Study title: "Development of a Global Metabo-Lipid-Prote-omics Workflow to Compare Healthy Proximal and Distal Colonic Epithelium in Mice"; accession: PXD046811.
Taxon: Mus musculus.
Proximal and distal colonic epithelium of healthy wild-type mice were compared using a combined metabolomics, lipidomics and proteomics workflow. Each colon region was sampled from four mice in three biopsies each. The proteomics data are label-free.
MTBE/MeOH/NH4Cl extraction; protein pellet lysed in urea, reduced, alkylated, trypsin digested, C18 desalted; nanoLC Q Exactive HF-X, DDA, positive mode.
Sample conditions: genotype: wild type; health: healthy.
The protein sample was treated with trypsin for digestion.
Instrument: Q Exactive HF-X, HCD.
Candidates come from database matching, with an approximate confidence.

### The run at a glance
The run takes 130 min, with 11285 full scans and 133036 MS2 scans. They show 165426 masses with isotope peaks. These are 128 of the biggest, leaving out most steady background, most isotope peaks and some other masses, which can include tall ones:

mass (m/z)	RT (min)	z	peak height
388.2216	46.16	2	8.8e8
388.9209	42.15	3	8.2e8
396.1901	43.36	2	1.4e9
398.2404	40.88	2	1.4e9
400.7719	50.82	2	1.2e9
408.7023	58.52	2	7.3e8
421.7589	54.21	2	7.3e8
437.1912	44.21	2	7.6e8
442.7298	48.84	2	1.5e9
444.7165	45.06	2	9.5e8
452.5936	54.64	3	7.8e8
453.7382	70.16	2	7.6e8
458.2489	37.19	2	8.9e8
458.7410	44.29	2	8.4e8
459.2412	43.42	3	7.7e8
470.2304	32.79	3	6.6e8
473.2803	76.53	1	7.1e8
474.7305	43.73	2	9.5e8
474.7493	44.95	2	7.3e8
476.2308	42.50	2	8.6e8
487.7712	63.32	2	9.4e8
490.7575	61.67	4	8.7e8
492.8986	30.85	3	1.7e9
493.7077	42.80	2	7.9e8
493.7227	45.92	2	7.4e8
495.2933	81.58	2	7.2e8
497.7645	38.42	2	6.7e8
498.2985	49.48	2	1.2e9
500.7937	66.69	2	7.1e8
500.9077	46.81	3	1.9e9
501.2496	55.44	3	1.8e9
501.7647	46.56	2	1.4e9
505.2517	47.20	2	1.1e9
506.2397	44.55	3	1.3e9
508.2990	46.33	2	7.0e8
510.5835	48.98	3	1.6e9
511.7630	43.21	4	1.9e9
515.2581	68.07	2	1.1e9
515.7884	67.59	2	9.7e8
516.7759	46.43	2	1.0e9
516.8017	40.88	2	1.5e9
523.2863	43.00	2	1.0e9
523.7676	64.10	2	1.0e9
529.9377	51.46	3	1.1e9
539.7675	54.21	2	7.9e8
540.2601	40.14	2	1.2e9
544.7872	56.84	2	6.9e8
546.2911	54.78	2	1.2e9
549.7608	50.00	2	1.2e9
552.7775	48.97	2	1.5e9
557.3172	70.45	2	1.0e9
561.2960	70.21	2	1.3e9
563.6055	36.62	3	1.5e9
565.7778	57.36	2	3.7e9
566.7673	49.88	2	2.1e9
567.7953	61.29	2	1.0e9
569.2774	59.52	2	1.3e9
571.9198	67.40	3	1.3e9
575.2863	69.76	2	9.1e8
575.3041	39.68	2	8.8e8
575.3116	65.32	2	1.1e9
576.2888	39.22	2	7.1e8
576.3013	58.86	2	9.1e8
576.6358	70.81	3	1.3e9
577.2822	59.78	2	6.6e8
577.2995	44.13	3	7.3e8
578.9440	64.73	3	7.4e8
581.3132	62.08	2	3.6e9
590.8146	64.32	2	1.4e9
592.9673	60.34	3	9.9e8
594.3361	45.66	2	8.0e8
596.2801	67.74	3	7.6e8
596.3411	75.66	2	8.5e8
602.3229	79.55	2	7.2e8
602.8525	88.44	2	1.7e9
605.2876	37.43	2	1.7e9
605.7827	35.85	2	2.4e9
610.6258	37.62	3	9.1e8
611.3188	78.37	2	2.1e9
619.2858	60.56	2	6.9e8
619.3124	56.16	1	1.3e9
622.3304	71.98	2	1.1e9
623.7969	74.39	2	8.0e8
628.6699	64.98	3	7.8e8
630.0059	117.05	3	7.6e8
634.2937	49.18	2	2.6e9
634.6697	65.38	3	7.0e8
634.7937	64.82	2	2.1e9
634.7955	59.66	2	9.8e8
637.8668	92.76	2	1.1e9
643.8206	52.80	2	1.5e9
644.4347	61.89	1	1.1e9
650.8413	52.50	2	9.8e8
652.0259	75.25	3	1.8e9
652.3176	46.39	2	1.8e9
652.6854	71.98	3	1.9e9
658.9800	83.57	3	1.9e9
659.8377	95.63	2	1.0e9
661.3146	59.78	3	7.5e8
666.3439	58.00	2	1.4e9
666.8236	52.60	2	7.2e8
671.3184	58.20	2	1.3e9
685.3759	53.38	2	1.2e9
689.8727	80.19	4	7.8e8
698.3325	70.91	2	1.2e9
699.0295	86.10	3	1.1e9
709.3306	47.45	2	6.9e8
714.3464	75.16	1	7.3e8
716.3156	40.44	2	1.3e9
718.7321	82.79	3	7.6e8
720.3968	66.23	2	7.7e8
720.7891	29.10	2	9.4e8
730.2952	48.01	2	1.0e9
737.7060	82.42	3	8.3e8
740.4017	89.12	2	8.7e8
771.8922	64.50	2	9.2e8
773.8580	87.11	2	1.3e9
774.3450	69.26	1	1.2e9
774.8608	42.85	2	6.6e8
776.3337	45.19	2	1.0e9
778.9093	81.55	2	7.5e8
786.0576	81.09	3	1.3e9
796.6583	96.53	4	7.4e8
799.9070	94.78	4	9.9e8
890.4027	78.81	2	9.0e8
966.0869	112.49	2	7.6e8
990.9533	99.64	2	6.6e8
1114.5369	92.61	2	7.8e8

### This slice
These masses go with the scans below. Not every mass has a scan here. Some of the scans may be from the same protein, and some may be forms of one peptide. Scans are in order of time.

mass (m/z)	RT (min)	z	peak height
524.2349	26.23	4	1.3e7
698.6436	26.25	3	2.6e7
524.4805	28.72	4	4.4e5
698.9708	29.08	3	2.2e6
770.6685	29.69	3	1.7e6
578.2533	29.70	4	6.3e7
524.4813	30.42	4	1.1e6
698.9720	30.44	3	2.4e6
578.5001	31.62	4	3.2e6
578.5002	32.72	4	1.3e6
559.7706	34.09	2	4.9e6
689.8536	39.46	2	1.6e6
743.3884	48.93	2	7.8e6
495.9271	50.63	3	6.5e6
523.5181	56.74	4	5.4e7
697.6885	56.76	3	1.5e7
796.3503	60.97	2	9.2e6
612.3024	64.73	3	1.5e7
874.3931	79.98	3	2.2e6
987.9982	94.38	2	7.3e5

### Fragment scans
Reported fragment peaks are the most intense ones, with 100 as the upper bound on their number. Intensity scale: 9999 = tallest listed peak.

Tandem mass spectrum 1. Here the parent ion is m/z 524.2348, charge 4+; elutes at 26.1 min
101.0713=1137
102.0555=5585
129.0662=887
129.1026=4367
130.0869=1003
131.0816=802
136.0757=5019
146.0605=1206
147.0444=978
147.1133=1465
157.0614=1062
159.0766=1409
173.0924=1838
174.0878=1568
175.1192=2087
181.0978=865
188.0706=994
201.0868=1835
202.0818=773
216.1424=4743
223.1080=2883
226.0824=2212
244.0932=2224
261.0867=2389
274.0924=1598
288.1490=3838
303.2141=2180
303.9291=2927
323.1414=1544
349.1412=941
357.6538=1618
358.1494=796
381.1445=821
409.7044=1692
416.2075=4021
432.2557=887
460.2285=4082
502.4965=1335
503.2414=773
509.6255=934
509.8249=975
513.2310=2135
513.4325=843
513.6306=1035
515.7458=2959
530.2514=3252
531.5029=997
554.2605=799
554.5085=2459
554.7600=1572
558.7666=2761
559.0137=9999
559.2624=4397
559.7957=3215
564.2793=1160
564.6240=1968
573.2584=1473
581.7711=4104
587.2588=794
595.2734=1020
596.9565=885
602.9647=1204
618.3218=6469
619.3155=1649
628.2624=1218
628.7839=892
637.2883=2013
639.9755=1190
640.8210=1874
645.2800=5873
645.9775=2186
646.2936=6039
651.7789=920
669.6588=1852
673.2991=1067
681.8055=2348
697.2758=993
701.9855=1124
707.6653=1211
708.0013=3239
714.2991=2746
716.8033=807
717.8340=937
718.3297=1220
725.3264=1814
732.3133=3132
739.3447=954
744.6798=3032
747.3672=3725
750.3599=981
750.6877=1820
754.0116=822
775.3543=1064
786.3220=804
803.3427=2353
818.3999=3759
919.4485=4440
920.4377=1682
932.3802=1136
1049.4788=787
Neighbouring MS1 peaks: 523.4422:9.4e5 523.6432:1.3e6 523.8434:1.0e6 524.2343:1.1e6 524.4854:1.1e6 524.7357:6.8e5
Likeliest peptide: RMQNDSAENETAEGEEKR
Match confidence: 0.99
Fragment matches: Q immonium at 101.0713 | E immonium at 102.0555 | int. SA-CO at 131.0816 | int. SA at 159.0766 | int. TA at 173.0924 | y1 at 175.1192 | int. AE at 201.0868 | int. EN-H2O at 226.0824 | int. EN at 244.0932 | b2 at 288.1490 | y2 at 303.2141 | b5^2 at 323.1414 | b6-H2O^2 at 357.6538 | b6-NH3^2 at 358.1494 | y7^2 at 409.7044 | b3 at 416.2075 | y3 at 432.2557 | y8^2 at 460.2285 | y9-H2O^2 at 515.7458 | b4 at 530.2514 | y10-NH3^2 at 573.2584 | y10^2 at 581.7711 | y5 at 618.3218 | y11-H2O^2 at 637.2883 | b5 at 645.2800 | y11^2 at 646.2936 | y12-NH3^2 at 673.2991 | y12^2 at 681.8055 | b6-H2O at 714.2991 | y13^2 at 725.3264 | b6 at 732.3133 | y6 at 747.3672 | a7 at 775.3543 | b7-NH3 at 786.3220 | b7 at 803.3427 | y7 at 818.3999 | y8 at 919.4485

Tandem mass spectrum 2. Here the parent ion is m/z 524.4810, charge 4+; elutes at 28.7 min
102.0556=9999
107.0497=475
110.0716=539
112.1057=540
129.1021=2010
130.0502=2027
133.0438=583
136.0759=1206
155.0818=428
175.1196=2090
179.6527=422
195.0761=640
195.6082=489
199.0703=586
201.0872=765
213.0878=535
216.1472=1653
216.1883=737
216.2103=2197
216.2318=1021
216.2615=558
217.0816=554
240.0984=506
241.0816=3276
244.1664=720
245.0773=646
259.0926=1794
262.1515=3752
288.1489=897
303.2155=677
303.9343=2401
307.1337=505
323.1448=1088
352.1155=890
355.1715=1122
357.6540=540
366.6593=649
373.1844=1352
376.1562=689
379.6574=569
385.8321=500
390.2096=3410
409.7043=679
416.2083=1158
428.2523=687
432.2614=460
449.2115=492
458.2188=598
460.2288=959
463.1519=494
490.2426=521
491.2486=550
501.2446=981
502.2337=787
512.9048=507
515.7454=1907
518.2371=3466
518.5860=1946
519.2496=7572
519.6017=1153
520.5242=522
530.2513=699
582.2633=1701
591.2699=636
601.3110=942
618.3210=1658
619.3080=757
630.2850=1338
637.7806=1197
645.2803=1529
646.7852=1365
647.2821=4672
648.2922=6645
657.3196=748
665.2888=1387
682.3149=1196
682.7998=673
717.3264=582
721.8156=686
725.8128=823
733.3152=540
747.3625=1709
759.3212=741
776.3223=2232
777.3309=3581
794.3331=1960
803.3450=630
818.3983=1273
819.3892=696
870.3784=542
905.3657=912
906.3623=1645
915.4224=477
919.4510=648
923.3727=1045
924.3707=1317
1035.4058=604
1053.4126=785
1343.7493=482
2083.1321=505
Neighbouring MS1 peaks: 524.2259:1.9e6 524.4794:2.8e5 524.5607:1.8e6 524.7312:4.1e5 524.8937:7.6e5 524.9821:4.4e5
Relative to scan 1, this peptide measures about 0.98 Da heavier. The peaks in common include that scan's y2, y3, y5, y6, y7, y7^2, y8 and y8^2. Shifted by that mass, divided by the ion's charge: scan 1's y10^2 to 582.2633, y11^2 to 646.7852, y13^2 to 725.8128.
Likeliest peptide: RMQNDSAEN[+0.9840]ETAEGEEKR
Match confidence: 0.98
Fragment matches: E immonium at 102.0556 | y1 at 175.1196 | b2 at 288.1489 | y2 at 303.2155 | b5^2 at 323.1448 | b6-H2O^2 at 357.6540 | b6^2 at 366.6593 | y7^2 at 409.7043 | b3 at 416.2083 | y3 at 432.2614 | y8^2 at 460.2288 | y9-H2O^2 at 515.7454 | b4 at 530.2513 | y10^2 at 582.2633 | y5 at 618.3210 | y11-H2O^2 at 637.7806 | b5 at 645.2803 | y11^2 at 646.7852 | y13^2 at 725.8128 | y6 at 747.3625 | b7 at 803.3450 | y7 at 818.3983 | y8 at 919.4510

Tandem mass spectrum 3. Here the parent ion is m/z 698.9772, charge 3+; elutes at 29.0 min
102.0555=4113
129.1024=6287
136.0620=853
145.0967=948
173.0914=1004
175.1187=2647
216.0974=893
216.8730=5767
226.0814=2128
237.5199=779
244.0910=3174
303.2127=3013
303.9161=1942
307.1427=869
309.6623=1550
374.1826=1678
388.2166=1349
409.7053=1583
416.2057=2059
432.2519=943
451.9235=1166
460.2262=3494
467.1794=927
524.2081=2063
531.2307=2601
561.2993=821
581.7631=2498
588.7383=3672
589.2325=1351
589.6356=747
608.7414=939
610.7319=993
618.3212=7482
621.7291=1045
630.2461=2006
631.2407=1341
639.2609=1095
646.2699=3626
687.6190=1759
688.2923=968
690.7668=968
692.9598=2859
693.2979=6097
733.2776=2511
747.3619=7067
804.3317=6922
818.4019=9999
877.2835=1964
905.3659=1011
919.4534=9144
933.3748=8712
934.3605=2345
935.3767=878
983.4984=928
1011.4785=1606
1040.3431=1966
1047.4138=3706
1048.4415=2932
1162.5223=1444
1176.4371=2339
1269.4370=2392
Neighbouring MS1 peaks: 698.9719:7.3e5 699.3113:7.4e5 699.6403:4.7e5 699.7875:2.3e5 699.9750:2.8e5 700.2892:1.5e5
Same neutral mass as scan 2, at another charge and at about the same time. A modification may sit on another residue here, which would move the fragments between the two sites. Shared peaks include scan 2's y2, y3, y5, y6, y7, y7^2, y8 and y8^2.
Likeliest peptide: RMQN[+0.9840]DSAENETAEGEEKR
Match confidence: 0.90
Fragment matches: E immonium at 102.0555 | int. TA-CO at 145.0967 | int. TA at 173.0914 | y1 at 175.1187 | int. QN[+0.9840]-CO at 216.0974 | int. QN[+0.9840] at 244.0910 | y2 at 303.2127 | y5^2 at 309.6623 | y6^2 at 374.1826 | a3 at 388.2166 | y7^2 at 409.7053 | b3 at 416.2057 | y3 at 432.2519 | y8^2 at 460.2262 | b9^2 at 524.2081 | b4 at 531.2307 | y4 at 561.2993 | y10^2 at 581.7631 | b10^2 at 588.7383 | y5 at 618.3212 | b11-H2O^2 at 630.2461 | b11^2 at 639.2609 | b5 at 646.2699 | precursor-H2O^3 at 692.9598 | precursor-NH3^3 at 693.2979 | y6 at 747.3619 | b7 at 804.3317 | y7 at 818.4019 | y8 at 919.4534 | b8 at 933.3748 | b9 at 1047.4138 | y10 at 1162.5223 | b10 at 1176.4371

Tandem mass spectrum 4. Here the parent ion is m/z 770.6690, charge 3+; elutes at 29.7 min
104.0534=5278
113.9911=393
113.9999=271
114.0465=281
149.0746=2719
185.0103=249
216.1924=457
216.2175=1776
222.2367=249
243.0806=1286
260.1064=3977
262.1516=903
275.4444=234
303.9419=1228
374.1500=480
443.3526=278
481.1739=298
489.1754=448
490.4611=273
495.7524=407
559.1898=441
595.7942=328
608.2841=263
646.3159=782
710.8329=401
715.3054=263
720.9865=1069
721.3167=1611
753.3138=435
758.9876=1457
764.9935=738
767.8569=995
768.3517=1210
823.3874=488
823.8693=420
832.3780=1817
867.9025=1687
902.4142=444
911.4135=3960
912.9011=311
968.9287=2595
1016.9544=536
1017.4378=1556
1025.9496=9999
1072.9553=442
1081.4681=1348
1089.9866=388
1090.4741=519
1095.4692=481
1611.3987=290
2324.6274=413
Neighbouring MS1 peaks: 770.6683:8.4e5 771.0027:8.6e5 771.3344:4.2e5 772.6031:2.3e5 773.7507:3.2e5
Likeliest peptide: MQNDSAENETAEGEEKRESR
Match confidence: 0.99
Fragment matches: M immonium at 104.0534 | b2-NH3 at 243.0806 | b2 at 260.1064 | y2 at 262.1516 | b3 at 374.1500 | b4 at 489.1754 | y8^2 at 495.7524 | y10^2 at 595.7942 | y11^2 at 646.3159 | y12^2 at 710.8329 | precursor-NH3^3 at 764.9935 | y13^2 at 767.8569 | y13^2 iso1 at 768.3517 | y14-NH3^2 at 823.8693 | y14^2 at 832.3780 | y15^2 at 867.9025 | y16-H2O^2 at 902.4142 | y16^2 at 911.4135 | y17^2 at 968.9287 | y18-H2O^2 at 1016.9544 | y18-NH3^2 at 1017.4378 | y18^2 at 1025.9496 | y19-NH3^2 at 1081.4681 | y19^2 at 1089.9866

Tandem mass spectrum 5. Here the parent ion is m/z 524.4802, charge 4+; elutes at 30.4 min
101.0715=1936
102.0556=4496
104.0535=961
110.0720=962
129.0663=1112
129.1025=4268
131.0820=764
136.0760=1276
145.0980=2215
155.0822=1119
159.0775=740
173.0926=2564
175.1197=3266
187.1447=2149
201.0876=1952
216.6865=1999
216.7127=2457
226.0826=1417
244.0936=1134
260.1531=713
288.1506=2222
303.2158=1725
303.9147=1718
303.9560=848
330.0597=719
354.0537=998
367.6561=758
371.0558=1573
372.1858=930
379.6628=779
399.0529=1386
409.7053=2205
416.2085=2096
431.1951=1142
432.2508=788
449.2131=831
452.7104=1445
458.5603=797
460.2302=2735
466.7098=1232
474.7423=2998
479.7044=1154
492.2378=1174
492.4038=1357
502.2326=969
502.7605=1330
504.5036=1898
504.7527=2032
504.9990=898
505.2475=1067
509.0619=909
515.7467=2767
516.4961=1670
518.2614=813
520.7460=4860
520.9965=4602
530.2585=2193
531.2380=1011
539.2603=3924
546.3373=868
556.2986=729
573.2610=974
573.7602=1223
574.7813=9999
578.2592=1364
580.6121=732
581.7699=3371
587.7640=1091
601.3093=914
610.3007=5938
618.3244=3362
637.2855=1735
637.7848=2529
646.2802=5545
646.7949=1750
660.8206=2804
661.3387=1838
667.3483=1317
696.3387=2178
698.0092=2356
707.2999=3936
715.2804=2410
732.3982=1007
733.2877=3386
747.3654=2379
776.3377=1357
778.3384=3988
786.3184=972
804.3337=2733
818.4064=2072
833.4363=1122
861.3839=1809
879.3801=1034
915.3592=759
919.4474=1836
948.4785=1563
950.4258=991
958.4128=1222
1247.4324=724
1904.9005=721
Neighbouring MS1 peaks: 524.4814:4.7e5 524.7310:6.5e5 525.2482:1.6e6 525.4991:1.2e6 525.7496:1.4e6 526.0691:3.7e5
Same precursor as scan 2, but 2 min later. A modification may sit on another residue here, which would move the fragments between the two sites. Recurring here: that scan's y2, y3, y5, y6, y7, y7^2, y8 and y8^2.
Likeliest peptide: RMQN[+0.9840]DSAENETAEGEEKR
Match confidence: 0.95
Fragment matches: Q immonium at 101.0715 | E immonium at 102.0556 | M immonium at 104.0535 | y1 at 175.1197 | a2 at 260.1531 | b2 at 288.1506 | y2 at 303.2158 | y7^2 at 409.7053 | b3 at 416.2085 | y11^3 at 431.1951 | y3 at 432.2508 | y8^2 at 460.2302 | y9-H2O^2 at 515.7467 | b4 at 531.2380 | y10-NH3^2 at 573.2610 | y10-NH3^2 iso1 at 573.7602 | y10^2 at 581.7699 | y5 at 618.3244 | y11-H2O^2 at 637.2855 | y11-NH3^2 at 637.7848 | b6-H2O at 715.2804 | b6 at 733.2877 | y6 at 747.3654 | a7 at 776.3377 | b7-H2O at 786.3184 | b7 at 804.3337 | y7 at 818.4064 | b8-H2O at 915.3592 | y8 at 919.4474

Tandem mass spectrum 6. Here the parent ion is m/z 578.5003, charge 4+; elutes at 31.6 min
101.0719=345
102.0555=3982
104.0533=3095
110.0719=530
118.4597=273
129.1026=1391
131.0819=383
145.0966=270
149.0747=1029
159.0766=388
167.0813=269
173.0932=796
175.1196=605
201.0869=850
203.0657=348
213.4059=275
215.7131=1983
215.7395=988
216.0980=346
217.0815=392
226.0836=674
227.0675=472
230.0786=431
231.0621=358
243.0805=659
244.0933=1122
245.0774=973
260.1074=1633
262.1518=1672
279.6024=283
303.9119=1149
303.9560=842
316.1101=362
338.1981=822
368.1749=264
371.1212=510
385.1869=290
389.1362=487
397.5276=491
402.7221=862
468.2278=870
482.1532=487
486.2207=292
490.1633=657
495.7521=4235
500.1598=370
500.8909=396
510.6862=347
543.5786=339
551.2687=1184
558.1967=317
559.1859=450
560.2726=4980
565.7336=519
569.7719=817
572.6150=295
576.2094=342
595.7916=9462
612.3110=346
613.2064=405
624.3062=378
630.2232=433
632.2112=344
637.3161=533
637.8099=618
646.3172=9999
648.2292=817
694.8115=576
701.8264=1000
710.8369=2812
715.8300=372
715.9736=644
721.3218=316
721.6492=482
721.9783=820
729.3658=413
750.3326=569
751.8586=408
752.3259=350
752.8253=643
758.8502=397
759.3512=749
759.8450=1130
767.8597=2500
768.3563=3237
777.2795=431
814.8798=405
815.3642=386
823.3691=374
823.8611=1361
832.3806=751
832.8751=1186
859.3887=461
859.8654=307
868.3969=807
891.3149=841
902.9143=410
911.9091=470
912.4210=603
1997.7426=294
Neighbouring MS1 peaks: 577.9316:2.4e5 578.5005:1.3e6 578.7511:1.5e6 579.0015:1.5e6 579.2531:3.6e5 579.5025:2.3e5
Likeliest peptide: MQN[+0.9840]DSAENETAEGEEKRESR
Match confidence: 0.20
Alternative assignments: MQNDSAEN[+0.9840]ETAEGEEKRESR, probability 0.20; none of these, probability 0.60
Fragment matches (top candidate): Q immonium at 101.0719 | E immonium at 102.0555 | M immonium at 104.0533 | int. SA-CO at 131.0819 | int. TA-CO at 145.0966 | int. SA at 159.0766 | int. TA at 173.0932 | y1 at 175.1196 | int. AE at 201.0869 | int. DS at 203.0657 | int. QN[+0.9840]-CO at 216.0980 | int. ES at 217.0815 | int. N[+0.9840]D at 231.0621 | b2-NH3 at 243.0805 | int. QN[+0.9840] at 244.0933 | b2 at 260.1074 | y2 at 262.1518 | y5^2 at 338.1981 | y10^3 at 397.5276 | y6^2 at 402.7221 | b4 at 490.1633 | y8^2 at 495.7521 | y9-H2O^2 at 551.2687 | b5-H2O at 559.1859 | y9^2 at 560.2726 | y10^2 at 595.7916 | b6-H2O at 630.2232 | y11-H2O^2 at 637.3161 | y11-NH3^2 at 637.8099 | y11^2 at 646.3172 | b6 at 648.2292 | y12-H2O^2 at 701.8264 | y12^2 at 710.8369 | y13-H2O^2 at 758.8502 | y13-NH3^2 at 759.3512 | y13^2 at 767.8597 | y13^2 iso1 at 768.3563 | b7 at 777.2795 | y14-H2O^2 at 823.3691 | y14-NH3^2 at 823.8611 | y14^2 at 832.3806 | y14^2 iso1 at 832.8751 | y15-NH3^2 at 859.3887 | b8 at 891.3149

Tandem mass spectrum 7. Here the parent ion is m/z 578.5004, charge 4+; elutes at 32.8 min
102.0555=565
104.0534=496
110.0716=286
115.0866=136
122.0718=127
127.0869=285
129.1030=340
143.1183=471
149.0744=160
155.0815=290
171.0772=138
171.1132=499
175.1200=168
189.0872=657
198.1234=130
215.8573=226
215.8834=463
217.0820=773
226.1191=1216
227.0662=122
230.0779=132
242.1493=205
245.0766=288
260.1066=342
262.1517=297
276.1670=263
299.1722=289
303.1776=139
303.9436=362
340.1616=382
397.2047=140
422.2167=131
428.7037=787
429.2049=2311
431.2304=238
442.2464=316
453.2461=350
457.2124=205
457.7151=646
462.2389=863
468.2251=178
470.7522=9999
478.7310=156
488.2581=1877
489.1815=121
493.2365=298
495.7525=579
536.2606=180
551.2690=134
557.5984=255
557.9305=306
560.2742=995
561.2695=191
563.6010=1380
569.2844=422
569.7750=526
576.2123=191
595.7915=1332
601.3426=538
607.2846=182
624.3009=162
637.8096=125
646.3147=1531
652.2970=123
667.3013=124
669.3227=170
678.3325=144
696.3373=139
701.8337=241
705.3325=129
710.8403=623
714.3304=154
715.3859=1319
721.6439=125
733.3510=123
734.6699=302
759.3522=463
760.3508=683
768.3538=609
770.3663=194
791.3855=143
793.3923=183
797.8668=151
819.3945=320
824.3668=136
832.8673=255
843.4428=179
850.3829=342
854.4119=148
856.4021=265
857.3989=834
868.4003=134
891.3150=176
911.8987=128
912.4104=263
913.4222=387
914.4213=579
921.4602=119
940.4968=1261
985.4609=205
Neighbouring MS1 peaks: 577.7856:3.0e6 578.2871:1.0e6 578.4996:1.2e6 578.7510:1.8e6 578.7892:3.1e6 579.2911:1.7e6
Against scan 4, the neutral mass is about 0.99 Da heavier. Shared peaks include that scan's b2, b4, y2, y8^2, y10^2, y11^2 and y12^2. Moved by the same mass, divided by the ion's charge: that scan's y13^2 to 768.3538, y14^2 to 832.8673, y15^2 to 868.4003, y16^2 to 911.8987.
Likeliest peptide: MQNDSAEN[+0.9840]ETAEGEEKRESR
Match confidence: 0.99
Fragment matches: E immonium at 102.0555 | M immonium at 104.0534 | y1 at 175.1200 | b2 at 260.1066 | y2 at 262.1517 | b4 at 489.1815 | y8^2 at 495.7525 | y9-H2O^2 at 551.2690 | y9^2 at 560.2742 | b5 at 576.2123 | y10^2 at 595.7915 | y11-NH3^2 at 637.8096 | y11^2 at 646.3147 | y12-H2O^2 at 701.8337 | y12^2 at 710.8403 | y13-H2O^2 at 759.3522 | y13^2 at 768.3538 | y14-NH3^2 at 824.3668 | y14^2 at 832.8673 | y15^2 at 868.4003 | b8 at 891.3150 | y16^2 at 911.8987

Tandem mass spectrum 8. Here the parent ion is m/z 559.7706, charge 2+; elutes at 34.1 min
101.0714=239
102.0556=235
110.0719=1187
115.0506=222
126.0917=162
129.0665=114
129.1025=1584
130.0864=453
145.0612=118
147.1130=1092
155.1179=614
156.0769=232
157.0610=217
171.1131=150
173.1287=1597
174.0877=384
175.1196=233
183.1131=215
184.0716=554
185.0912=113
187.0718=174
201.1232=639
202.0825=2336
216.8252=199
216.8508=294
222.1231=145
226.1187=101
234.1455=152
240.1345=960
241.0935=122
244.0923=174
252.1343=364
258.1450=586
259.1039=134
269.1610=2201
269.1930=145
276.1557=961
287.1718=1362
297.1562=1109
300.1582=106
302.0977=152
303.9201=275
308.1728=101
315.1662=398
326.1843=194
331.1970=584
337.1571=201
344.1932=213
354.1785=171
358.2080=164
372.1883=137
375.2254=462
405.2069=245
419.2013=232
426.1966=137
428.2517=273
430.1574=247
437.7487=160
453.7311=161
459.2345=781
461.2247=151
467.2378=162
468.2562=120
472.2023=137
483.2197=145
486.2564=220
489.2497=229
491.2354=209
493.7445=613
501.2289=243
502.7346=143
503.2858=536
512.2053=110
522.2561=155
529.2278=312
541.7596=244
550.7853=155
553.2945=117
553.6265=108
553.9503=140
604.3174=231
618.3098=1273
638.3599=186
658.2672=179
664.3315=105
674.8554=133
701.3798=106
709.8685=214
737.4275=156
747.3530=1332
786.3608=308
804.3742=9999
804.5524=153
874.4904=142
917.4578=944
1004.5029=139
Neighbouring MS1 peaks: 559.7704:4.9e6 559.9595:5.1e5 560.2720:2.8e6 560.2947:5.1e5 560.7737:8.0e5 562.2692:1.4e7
Likeliest peptide: GGSLGEN[+0.9840]QVEK
Match confidence: 0.98
Fragment matches: Q immonium at 101.0714 | E immonium at 102.0556 | b2 at 115.0506 | y1-H2O at 129.1025 | y1-NH3 at 130.0864 | int. GS at 145.0612 | y1 at 147.1130 | int. LG at 171.1131 | int. SL-CO at 173.1287 | a3 at 174.0877 | int. SL-H2O at 183.1131 | b3-H2O at 184.0716 | int. GE at 187.0718 | int. SL at 201.1232 | b3 at 202.0825 | int. N[+0.9840]Q at 244.0923 | y2-H2O at 258.1450 | y2 at 276.1557 | a4 at 287.1718 | b4-H2O at 297.1562 | int. LGE at 300.1582 | int. GEN[+0.9840] at 302.0977 | b4 at 315.1662 | a5 at 344.1932 | b5-H2O at 354.1785 | b5 at 372.1883 | y3 at 375.2254 | int. GEN[+0.9840]Q at 430.1574 | y8^2 at 459.2345 | int. EN[+0.9840]QV at 472.2023 | b6-H2O at 483.2197 | y4-NH3 at 486.2564 | y9-H2O^2 at 493.7445 | b6 at 501.2289 | y4 at 503.2858 | y10-H2O^2 at 522.2561 | y5 at 618.3098 | y6 at 747.3530 | y7-H2O at 786.3608 | y7 at 804.3742 | y8 at 917.4578

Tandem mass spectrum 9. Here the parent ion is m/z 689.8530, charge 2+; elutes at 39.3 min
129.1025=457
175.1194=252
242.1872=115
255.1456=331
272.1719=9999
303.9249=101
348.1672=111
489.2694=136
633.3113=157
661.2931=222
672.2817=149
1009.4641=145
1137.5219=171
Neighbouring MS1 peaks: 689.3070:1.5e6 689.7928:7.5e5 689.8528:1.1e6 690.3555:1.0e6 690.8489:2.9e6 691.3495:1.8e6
Likeliest peptide: LKQTEN[+0.9840]AFSPSR
Match confidence: 0.75
Alternative assignments: none of these, probability 0.25
Fragment matches: y1 at 175.1194 | b2 at 242.1872 | y11^2 at 633.3113 | y9 at 1009.4641 | y10 at 1137.5219

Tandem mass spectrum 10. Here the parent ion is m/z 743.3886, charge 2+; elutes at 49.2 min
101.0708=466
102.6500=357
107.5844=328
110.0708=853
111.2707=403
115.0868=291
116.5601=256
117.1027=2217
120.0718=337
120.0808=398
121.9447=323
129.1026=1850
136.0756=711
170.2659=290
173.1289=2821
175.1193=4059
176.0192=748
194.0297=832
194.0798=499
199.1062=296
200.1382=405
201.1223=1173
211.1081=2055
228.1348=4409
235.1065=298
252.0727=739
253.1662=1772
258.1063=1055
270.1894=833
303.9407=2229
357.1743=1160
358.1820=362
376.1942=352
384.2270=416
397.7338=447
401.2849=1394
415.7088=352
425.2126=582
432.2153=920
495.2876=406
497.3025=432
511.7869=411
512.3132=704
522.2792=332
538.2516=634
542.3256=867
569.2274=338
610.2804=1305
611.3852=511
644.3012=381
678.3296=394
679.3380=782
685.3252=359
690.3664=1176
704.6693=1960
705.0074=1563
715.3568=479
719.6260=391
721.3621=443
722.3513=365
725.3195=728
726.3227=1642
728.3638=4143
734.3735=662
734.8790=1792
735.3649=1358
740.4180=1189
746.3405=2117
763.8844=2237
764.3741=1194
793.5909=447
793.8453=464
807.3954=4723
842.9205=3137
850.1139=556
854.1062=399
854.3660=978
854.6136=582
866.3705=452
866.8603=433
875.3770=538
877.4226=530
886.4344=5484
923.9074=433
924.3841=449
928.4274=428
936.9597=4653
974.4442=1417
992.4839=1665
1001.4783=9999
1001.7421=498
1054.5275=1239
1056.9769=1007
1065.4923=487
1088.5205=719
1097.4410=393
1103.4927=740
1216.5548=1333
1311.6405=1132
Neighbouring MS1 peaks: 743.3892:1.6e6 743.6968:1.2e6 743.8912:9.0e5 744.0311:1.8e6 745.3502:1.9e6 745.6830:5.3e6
Likeliest peptide: LRLEVEGQEQER
Match confidence: 0.99
Fragment matches: Q immonium at 101.0708 | y1 at 175.1193 | b2-NH3 at 253.1662 | b2 at 270.1894 | y3 at 432.2153 | b4-NH3 at 495.2876 | b4 at 512.3132 | b5 at 611.3852 | y11-NH3^2 at 678.3296 | precursor-H2O^2 at 734.3735 | b6 at 740.4180 | y6 at 746.3405 | y7 at 875.3770 | y8 at 974.4442 | y9 at 1103.4927 | b11 at 1311.6405

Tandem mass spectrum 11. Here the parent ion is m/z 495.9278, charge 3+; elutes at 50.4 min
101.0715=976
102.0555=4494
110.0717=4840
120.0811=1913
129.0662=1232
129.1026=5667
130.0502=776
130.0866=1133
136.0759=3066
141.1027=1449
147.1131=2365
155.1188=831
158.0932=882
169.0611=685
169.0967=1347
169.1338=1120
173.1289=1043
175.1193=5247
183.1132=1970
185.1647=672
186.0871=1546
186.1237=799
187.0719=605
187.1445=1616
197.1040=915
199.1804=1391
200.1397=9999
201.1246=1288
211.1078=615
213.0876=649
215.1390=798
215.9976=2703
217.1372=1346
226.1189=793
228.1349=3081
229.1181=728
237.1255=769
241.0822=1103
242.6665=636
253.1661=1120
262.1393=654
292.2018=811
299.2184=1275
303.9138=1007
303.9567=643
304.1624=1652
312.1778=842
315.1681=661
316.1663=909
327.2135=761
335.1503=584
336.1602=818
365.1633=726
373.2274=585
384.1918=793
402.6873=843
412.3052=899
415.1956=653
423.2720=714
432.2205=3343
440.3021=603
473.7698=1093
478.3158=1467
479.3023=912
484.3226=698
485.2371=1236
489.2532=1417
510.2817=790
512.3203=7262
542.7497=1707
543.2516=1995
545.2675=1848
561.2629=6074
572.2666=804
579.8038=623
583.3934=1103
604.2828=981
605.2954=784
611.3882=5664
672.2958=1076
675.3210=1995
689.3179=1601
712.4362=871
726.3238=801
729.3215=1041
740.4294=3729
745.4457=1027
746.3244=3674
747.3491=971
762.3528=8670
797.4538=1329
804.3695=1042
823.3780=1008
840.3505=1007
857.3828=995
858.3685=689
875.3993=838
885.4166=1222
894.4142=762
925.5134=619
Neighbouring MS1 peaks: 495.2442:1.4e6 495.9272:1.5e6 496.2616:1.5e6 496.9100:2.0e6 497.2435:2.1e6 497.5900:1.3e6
The same neutral mass as scan 10, in a different charge state. Shared peaks include scan 10's b4, b5, b6, y1 and y3.
Likeliest peptide: LRLEVEGQEQER
Match confidence: 0.99
Fragment matches: Q immonium at 101.0715 | E immonium at 102.0555 | y1-NH3 at 158.0932 | y1 at 175.1193 | b2-NH3 at 253.1661 | y2 at 304.1624 | y5-H2O^2 at 336.1602 | y6-NH3^2 at 365.1633 | y3-NH3 at 415.1956 | y3 at 432.2205 | a4 at 484.3226 | b4 at 512.3203 | y4-H2O at 543.2516 | y4 at 561.2629 | a5 at 583.3934 | b5 at 611.3882 | y5-NH3 at 672.2958 | y5 at 689.3179 | a6 at 712.4362 | y6-NH3 at 729.3215 | b6 at 740.4294 | b7 at 797.4538 | y7-H2O at 857.3828 | y7-NH3 at 858.3685 | b8 at 925.5134

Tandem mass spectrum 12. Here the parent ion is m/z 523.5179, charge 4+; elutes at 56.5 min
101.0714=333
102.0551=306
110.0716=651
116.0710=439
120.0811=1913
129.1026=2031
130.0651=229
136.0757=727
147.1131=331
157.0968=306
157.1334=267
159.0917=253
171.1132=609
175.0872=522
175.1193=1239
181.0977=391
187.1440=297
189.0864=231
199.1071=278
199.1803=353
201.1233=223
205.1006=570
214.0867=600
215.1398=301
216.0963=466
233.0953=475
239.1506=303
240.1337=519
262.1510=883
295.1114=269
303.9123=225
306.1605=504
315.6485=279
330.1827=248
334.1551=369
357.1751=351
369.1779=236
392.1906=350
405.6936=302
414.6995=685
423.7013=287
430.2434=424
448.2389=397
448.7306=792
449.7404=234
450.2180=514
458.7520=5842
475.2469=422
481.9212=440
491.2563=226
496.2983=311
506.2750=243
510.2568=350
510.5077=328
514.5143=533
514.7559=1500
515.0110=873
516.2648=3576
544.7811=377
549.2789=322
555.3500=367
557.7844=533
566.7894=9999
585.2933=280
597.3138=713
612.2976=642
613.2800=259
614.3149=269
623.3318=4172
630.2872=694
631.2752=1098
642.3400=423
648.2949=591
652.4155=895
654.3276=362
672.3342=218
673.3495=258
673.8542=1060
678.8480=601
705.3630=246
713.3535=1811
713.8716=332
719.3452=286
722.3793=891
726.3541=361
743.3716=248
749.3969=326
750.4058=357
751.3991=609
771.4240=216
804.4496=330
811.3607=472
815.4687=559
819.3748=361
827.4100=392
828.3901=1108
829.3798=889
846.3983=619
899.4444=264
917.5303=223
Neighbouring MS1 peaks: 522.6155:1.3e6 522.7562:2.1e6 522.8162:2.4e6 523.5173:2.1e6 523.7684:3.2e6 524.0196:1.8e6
Likeliest peptide: QKEFDPTITDGSLSGPSRR
Match confidence: 0.99
Fragment matches: a1 at 101.0714 | E immonium at 102.0551 | b2-H2O^2 at 120.0811 | int. PT-CO at 171.1132 | y1 at 175.1193 | int. PT-H2O at 181.0977 | int. TI-CO at 187.1440 | int. PT at 199.1071 | int. SL at 201.1233 | int. TI at 215.1398 | b2-H2O at 239.1506 | b2-NH3 at 240.1337 | b5-H2O^2 at 315.6485 | y6^2 at 330.1827 | b3-NH3 at 369.1779 | b7-H2O^2 at 414.6995 | b7^2 at 423.7013 | y8^2 at 430.2434 | y9-H2O^2 at 449.7404 | y9^2 at 458.7520 | y14^3 at 481.9212 | y10^2 at 516.2648 | y11-H2O^2 at 557.7844 | y11^2 at 566.7894 | y17^3 at 612.2976 | y12^2 at 623.3318 | b5-H2O at 630.2872 | b5-NH3 at 631.2752 | y6-NH3 at 642.3400 | b5 at 648.2949 | y13^2 at 673.8542 | y14-NH3^2 at 713.8716 | y14^2 at 722.3793 | b7-H2O at 828.3901 | b7-NH3 at 829.3798 | b7 at 846.3983

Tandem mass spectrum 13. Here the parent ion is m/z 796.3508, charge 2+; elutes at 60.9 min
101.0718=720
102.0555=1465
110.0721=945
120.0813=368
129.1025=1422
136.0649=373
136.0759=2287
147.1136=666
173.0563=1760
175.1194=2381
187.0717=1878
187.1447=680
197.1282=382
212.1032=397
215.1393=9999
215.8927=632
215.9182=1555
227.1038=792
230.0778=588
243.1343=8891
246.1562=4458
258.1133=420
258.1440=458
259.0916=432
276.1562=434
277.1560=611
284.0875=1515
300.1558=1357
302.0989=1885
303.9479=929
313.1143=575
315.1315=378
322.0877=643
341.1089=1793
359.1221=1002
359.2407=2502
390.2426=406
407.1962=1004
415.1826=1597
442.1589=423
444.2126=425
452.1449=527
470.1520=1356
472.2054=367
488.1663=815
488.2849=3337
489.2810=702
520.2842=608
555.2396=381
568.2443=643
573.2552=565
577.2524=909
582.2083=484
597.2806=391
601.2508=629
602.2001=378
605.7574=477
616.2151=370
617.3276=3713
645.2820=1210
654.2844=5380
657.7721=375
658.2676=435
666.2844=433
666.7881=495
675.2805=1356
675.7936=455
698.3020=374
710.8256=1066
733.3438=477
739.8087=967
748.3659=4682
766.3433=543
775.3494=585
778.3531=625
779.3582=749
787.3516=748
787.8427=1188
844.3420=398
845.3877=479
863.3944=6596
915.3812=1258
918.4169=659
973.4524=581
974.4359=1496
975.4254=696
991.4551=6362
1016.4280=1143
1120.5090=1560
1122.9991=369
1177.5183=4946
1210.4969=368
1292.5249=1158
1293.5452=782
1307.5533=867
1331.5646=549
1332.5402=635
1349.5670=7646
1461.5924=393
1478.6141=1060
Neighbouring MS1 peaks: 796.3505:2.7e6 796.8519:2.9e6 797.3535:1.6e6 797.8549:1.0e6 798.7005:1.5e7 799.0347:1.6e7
Likeliest peptide: IEGDGEQDMEEIAR
Match confidence: 0.99
Fragment matches: Q immonium at 101.0718 | E immonium at 102.0555 | int. GD at 173.0563 | y1 at 175.1194 | int. EG at 187.0717 | a2 at 215.1393 | int. GDG at 230.0778 | b2 at 243.1343 | y2 at 246.1562 | int. EE at 259.0916 | int. EGD-H2O at 284.0875 | b3 at 300.1558 | int. EGD at 302.0989 | int. GEQ at 315.1315 | int. EGDG at 359.1221 | y3 at 359.2407 | b4 at 415.1826 | a5 at 444.2126 | b5 at 472.2054 | y4 at 488.2849 | a6 at 573.2552 | b6 at 601.2508 | y5 at 617.3276 | y12-H2O^2 at 666.2844 | y12-H2O^2 iso1 at 666.7881 | y12^2 at 675.2805 | y13^2 at 739.8087 | y6 at 748.3659 | precursor-H2O^2 at 787.3516 | precursor-NH3^2 at 787.8427 | b8 at 844.3420 | y7-H2O at 845.3877 | y7 at 863.3944 | y8-H2O at 973.4524 | y8-NH3 at 974.4359 | y8 at 991.4551 | y10 at 1177.5183 | y12-H2O at 1331.5646 | y12-NH3 at 1332.5402 | y12 at 1349.5670 | y13-NH3 at 1461.5924 | y13 at 1478.6141

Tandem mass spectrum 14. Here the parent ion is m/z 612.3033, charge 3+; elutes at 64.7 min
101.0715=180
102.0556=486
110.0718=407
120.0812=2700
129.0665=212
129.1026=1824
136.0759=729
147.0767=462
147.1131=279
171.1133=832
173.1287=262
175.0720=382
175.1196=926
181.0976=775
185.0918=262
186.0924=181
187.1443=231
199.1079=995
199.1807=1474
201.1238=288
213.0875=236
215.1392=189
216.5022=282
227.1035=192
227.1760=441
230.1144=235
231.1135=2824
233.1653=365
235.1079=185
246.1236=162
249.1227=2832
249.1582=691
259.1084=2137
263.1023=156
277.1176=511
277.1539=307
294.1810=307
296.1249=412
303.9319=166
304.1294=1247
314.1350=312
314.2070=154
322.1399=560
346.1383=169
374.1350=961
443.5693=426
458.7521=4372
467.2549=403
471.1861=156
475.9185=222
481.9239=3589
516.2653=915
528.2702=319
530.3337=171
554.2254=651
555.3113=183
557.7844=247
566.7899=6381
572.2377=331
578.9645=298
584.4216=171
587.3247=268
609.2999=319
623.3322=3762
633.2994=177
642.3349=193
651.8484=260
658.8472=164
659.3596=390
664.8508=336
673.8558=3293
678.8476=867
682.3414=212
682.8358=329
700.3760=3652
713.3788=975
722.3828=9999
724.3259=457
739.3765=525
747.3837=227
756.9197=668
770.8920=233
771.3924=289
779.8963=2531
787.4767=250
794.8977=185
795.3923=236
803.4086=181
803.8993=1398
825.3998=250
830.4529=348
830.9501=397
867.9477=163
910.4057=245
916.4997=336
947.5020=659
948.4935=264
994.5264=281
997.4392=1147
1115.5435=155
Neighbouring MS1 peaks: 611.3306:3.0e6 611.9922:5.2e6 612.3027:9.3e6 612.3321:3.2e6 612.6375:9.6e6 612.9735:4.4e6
Relative to scan 12, this peptide measures about 256.15 Da lighter. The peaks in common include that scan's y1, y9^2, y10^2, y11^2, y12^2, y13^2, y14^2 and y14^3.
Likeliest peptide: EFDPTITDGSLSGPSRR
Match confidence: 0.99
Fragment matches: a1 at 102.0556 | F immonium at 120.0812 | int. PT-CO at 171.1133 | int. SL-CO at 173.1287 | y1 at 175.1196 | int. PT-H2O at 181.0976 | int. PS at 185.0918 | int. TI-CO at 187.1443 | int. PT at 199.1079 | int. SL at 201.1238 | int. DP at 213.0875 | int. TI at 215.1392 | int. FD-CO at 235.1079 | a2 at 249.1227 | b2-H2O at 259.1084 | int. FD at 263.1023 | b2 at 277.1176 | int. DPT-H2O at 296.1249 | int. DPT at 314.1350 | b3-H2O at 374.1350 | y9^2 at 458.7521 | b4-H2O at 471.1861 | y14^3 at 481.9239 | y10^2 at 516.2653 | int. PTITD at 528.2702 | y11-H2O^2 at 557.7844 | y11^2 at 566.7899 | b5-H2O at 572.2377 | y12^2 at 623.3322 | y6-NH3 at 642.3349 | y6 at 659.3596 | y13-H2O^2 at 664.8508 | y13^2 at 673.8558 | y14-H2O^2 at 713.3788 | y14^2 at 722.3828 | y15-H2O^2 at 770.8920 | y15-H2O^2 iso1 at 771.3924 | y15^2 at 779.8963 | y9 at 916.4997 | y11-NH3 at 1115.5435

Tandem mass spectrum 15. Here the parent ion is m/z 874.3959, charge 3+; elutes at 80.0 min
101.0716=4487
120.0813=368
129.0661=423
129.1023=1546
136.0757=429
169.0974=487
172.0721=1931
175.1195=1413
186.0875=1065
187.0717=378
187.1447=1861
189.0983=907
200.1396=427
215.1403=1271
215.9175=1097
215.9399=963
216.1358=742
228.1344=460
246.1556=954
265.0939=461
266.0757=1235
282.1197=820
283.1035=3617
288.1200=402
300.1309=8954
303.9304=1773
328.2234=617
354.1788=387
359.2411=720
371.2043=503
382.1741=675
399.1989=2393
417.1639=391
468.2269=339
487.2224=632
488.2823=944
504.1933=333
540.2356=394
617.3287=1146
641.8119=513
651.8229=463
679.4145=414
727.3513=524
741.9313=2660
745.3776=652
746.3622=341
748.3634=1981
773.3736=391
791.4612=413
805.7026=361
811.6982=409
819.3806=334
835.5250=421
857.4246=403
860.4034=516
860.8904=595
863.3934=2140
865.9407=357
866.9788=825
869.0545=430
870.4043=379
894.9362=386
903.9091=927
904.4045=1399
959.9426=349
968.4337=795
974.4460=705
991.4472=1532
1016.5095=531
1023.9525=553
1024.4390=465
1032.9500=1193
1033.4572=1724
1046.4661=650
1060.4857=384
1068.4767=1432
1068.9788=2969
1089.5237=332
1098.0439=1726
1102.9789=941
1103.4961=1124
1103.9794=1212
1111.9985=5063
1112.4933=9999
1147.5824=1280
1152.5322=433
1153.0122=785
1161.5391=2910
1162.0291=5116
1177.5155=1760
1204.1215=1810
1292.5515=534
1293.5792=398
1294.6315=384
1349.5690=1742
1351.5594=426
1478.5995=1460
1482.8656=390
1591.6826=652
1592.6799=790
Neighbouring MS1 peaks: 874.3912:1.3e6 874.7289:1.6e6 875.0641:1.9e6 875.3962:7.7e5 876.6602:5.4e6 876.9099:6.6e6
Compared with scan 13, this peptide measures about 1029.48 Da heavier. The peaks in common include that scan's y4, y5, y6, y7, y8, y10, y12 and y13.
Likeliest peptide: NGQVSAEESKIEGDGEQDMEEIAR
Match confidence: 0.99
Fragment matches: Q immonium at 101.0716 | b2 at 172.0721 | y1 at 175.1195 | int. GQ at 186.0875 | int. EG at 187.0717 | int. QV-CO at 200.1396 | int. SK at 216.1358 | int. QV at 228.1344 | y2 at 246.1556 | b3-H2O at 282.1197 | b3-NH3 at 283.1035 | int. SAE at 288.1200 | b3 at 300.1309 | y3 at 359.2411 | a4 at 371.2043 | b4-NH3 at 382.1741 | b4 at 399.1989 | int. SAEE at 417.1639 | b5-H2O at 468.2269 | y8-H2O^2 at 487.2224 | y4 at 488.2823 | b6-NH3 at 540.2356 | y5 at 617.3287 | y6 at 748.3634 | y15^2 at 860.4034 | y7 at 863.3934 | y16^2 at 903.9091 | y16^2 iso1 at 904.4045 | y17^2 at 968.4337 | y8 at 991.4472 | y18-H2O^2 at 1023.9525 | y18-NH3^2 at 1024.4390 | y18^2 at 1032.9500 | y18^2 iso1 at 1033.4572 | y19^2 at 1068.4767 | y19^2 iso1 at 1068.9788 | y20-H2O^2 at 1102.9789 | y20-NH3^2 at 1103.4961 | y20^2 at 1111.9985 | y20^2 iso1 at 1112.4933 | y21-H2O^2 at 1152.5322 | y21-NH3^2 at 1153.0122 | y21^2 at 1161.5391 | y10 at 1177.5155 | y11 at 1292.5515 | y12 at 1349.5690 | y13 at 1478.5995 | y14 at 1591.6826 | y14 iso1 at 1592.6799

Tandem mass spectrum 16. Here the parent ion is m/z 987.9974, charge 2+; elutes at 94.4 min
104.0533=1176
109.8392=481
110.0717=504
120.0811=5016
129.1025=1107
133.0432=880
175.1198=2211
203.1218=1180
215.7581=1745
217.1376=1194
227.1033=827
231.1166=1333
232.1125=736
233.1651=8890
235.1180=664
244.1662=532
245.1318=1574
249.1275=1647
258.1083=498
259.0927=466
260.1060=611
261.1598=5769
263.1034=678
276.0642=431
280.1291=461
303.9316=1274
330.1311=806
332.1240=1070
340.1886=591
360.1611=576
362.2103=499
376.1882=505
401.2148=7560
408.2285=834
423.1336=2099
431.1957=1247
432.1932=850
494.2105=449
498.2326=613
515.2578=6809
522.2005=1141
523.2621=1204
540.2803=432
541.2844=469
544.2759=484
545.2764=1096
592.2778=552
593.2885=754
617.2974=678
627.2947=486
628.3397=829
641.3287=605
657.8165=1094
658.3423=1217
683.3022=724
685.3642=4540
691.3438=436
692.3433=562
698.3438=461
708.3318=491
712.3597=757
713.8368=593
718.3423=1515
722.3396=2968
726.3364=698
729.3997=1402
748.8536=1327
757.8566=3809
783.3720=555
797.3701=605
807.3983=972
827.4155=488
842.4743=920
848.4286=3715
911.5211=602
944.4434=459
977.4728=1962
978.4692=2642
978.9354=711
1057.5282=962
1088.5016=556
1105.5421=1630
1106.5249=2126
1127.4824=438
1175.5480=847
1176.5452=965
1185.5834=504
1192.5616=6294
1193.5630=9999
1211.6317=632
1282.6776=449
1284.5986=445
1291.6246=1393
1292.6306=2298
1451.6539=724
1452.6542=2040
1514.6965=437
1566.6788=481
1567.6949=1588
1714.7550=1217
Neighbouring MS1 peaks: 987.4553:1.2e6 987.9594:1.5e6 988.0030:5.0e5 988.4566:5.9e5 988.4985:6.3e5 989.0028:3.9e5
Likeliest peptide: MVEEKTPEIQEEAVLMV
Match confidence: 0.99
Fragment matches: M immonium at 104.0533 | a2 at 203.1218 | b2 at 231.1166 | y2 at 249.1275 | b3 at 360.1611 | y3 at 362.2103 | b10^2 at 593.2885 | b5 at 617.2974 | b11^2 at 657.8165 | b12-NH3^2 at 713.8368 | b6 at 718.3423 | b12^2 at 722.3396 | b13-H2O^2 at 748.8536 | b13^2 at 757.8566 | b14^2 at 807.3983 | b8 at 944.4434 | b9 at 1057.5282 | b10 at 1185.5834 | b13 at 1514.6965

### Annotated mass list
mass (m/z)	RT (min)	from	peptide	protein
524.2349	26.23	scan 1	RMQNDSAENETAEGEEKR	Cald1
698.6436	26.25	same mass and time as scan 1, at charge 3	RMQNDSAENETAEGEEKR	Cald1
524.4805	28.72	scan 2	RMQNDSAEN[+0.9840]ETAEGEEKR	Cald1
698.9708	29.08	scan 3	RMQN[+0.9840]DSAENETAEGEEKR	Cald1
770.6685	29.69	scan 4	MQNDSAENETAEGEEKRESR	Cald1
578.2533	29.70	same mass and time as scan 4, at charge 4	MQNDSAENETAEGEEKRESR	Cald1
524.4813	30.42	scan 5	RMQN[+0.9840]DSAENETAEGEEKR	Cald1
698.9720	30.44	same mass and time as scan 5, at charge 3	RMQN[+0.9840]DSAENETAEGEEKR	Cald1
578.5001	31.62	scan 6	MQN[+0.9840]DSAENETAEGEEKRESR (only a guess)	Cald1, if the peptide is right
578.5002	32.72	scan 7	MQNDSAEN[+0.9840]ETAEGEEKRESR	Cald1
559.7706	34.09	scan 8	GGSLGEN[+0.9840]QVEK	Cald1
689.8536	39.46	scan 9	LKQTEN[+0.9840]AFSPSR (uncertain)	a variant or close relative of Cald1, if the peptide is right
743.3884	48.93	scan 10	LRLEVEGQEQER	Cald1
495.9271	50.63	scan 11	LRLEVEGQEQER	Cald1
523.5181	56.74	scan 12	QKEFDPTITDGSLSGPSRR	Cald1
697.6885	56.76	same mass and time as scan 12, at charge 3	QKEFDPTITDGSLSGPSRR	Cald1
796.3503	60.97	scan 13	IEGDGEQDMEEIAR	Cald1
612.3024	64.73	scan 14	EFDPTITDGSLSGPSRR	Cald1
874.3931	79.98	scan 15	NGQVSAEESKIEGDGEQDMEEIAR	Cald1
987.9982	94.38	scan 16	MVEEKTPEIQEEAVLMV	Cald1

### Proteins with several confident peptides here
- Scans 1, 2, 3, 4, 5, 7, 8, 10, 11, 12, 13, 14, 15 and 16: 9 peptides of Caldesmon 1 (Cald1, E9QA15). These scans cover residues 118-156, 198-225, 228-251 and 268-279 of its 768 residues. Scans 6 and 9 may belong here too.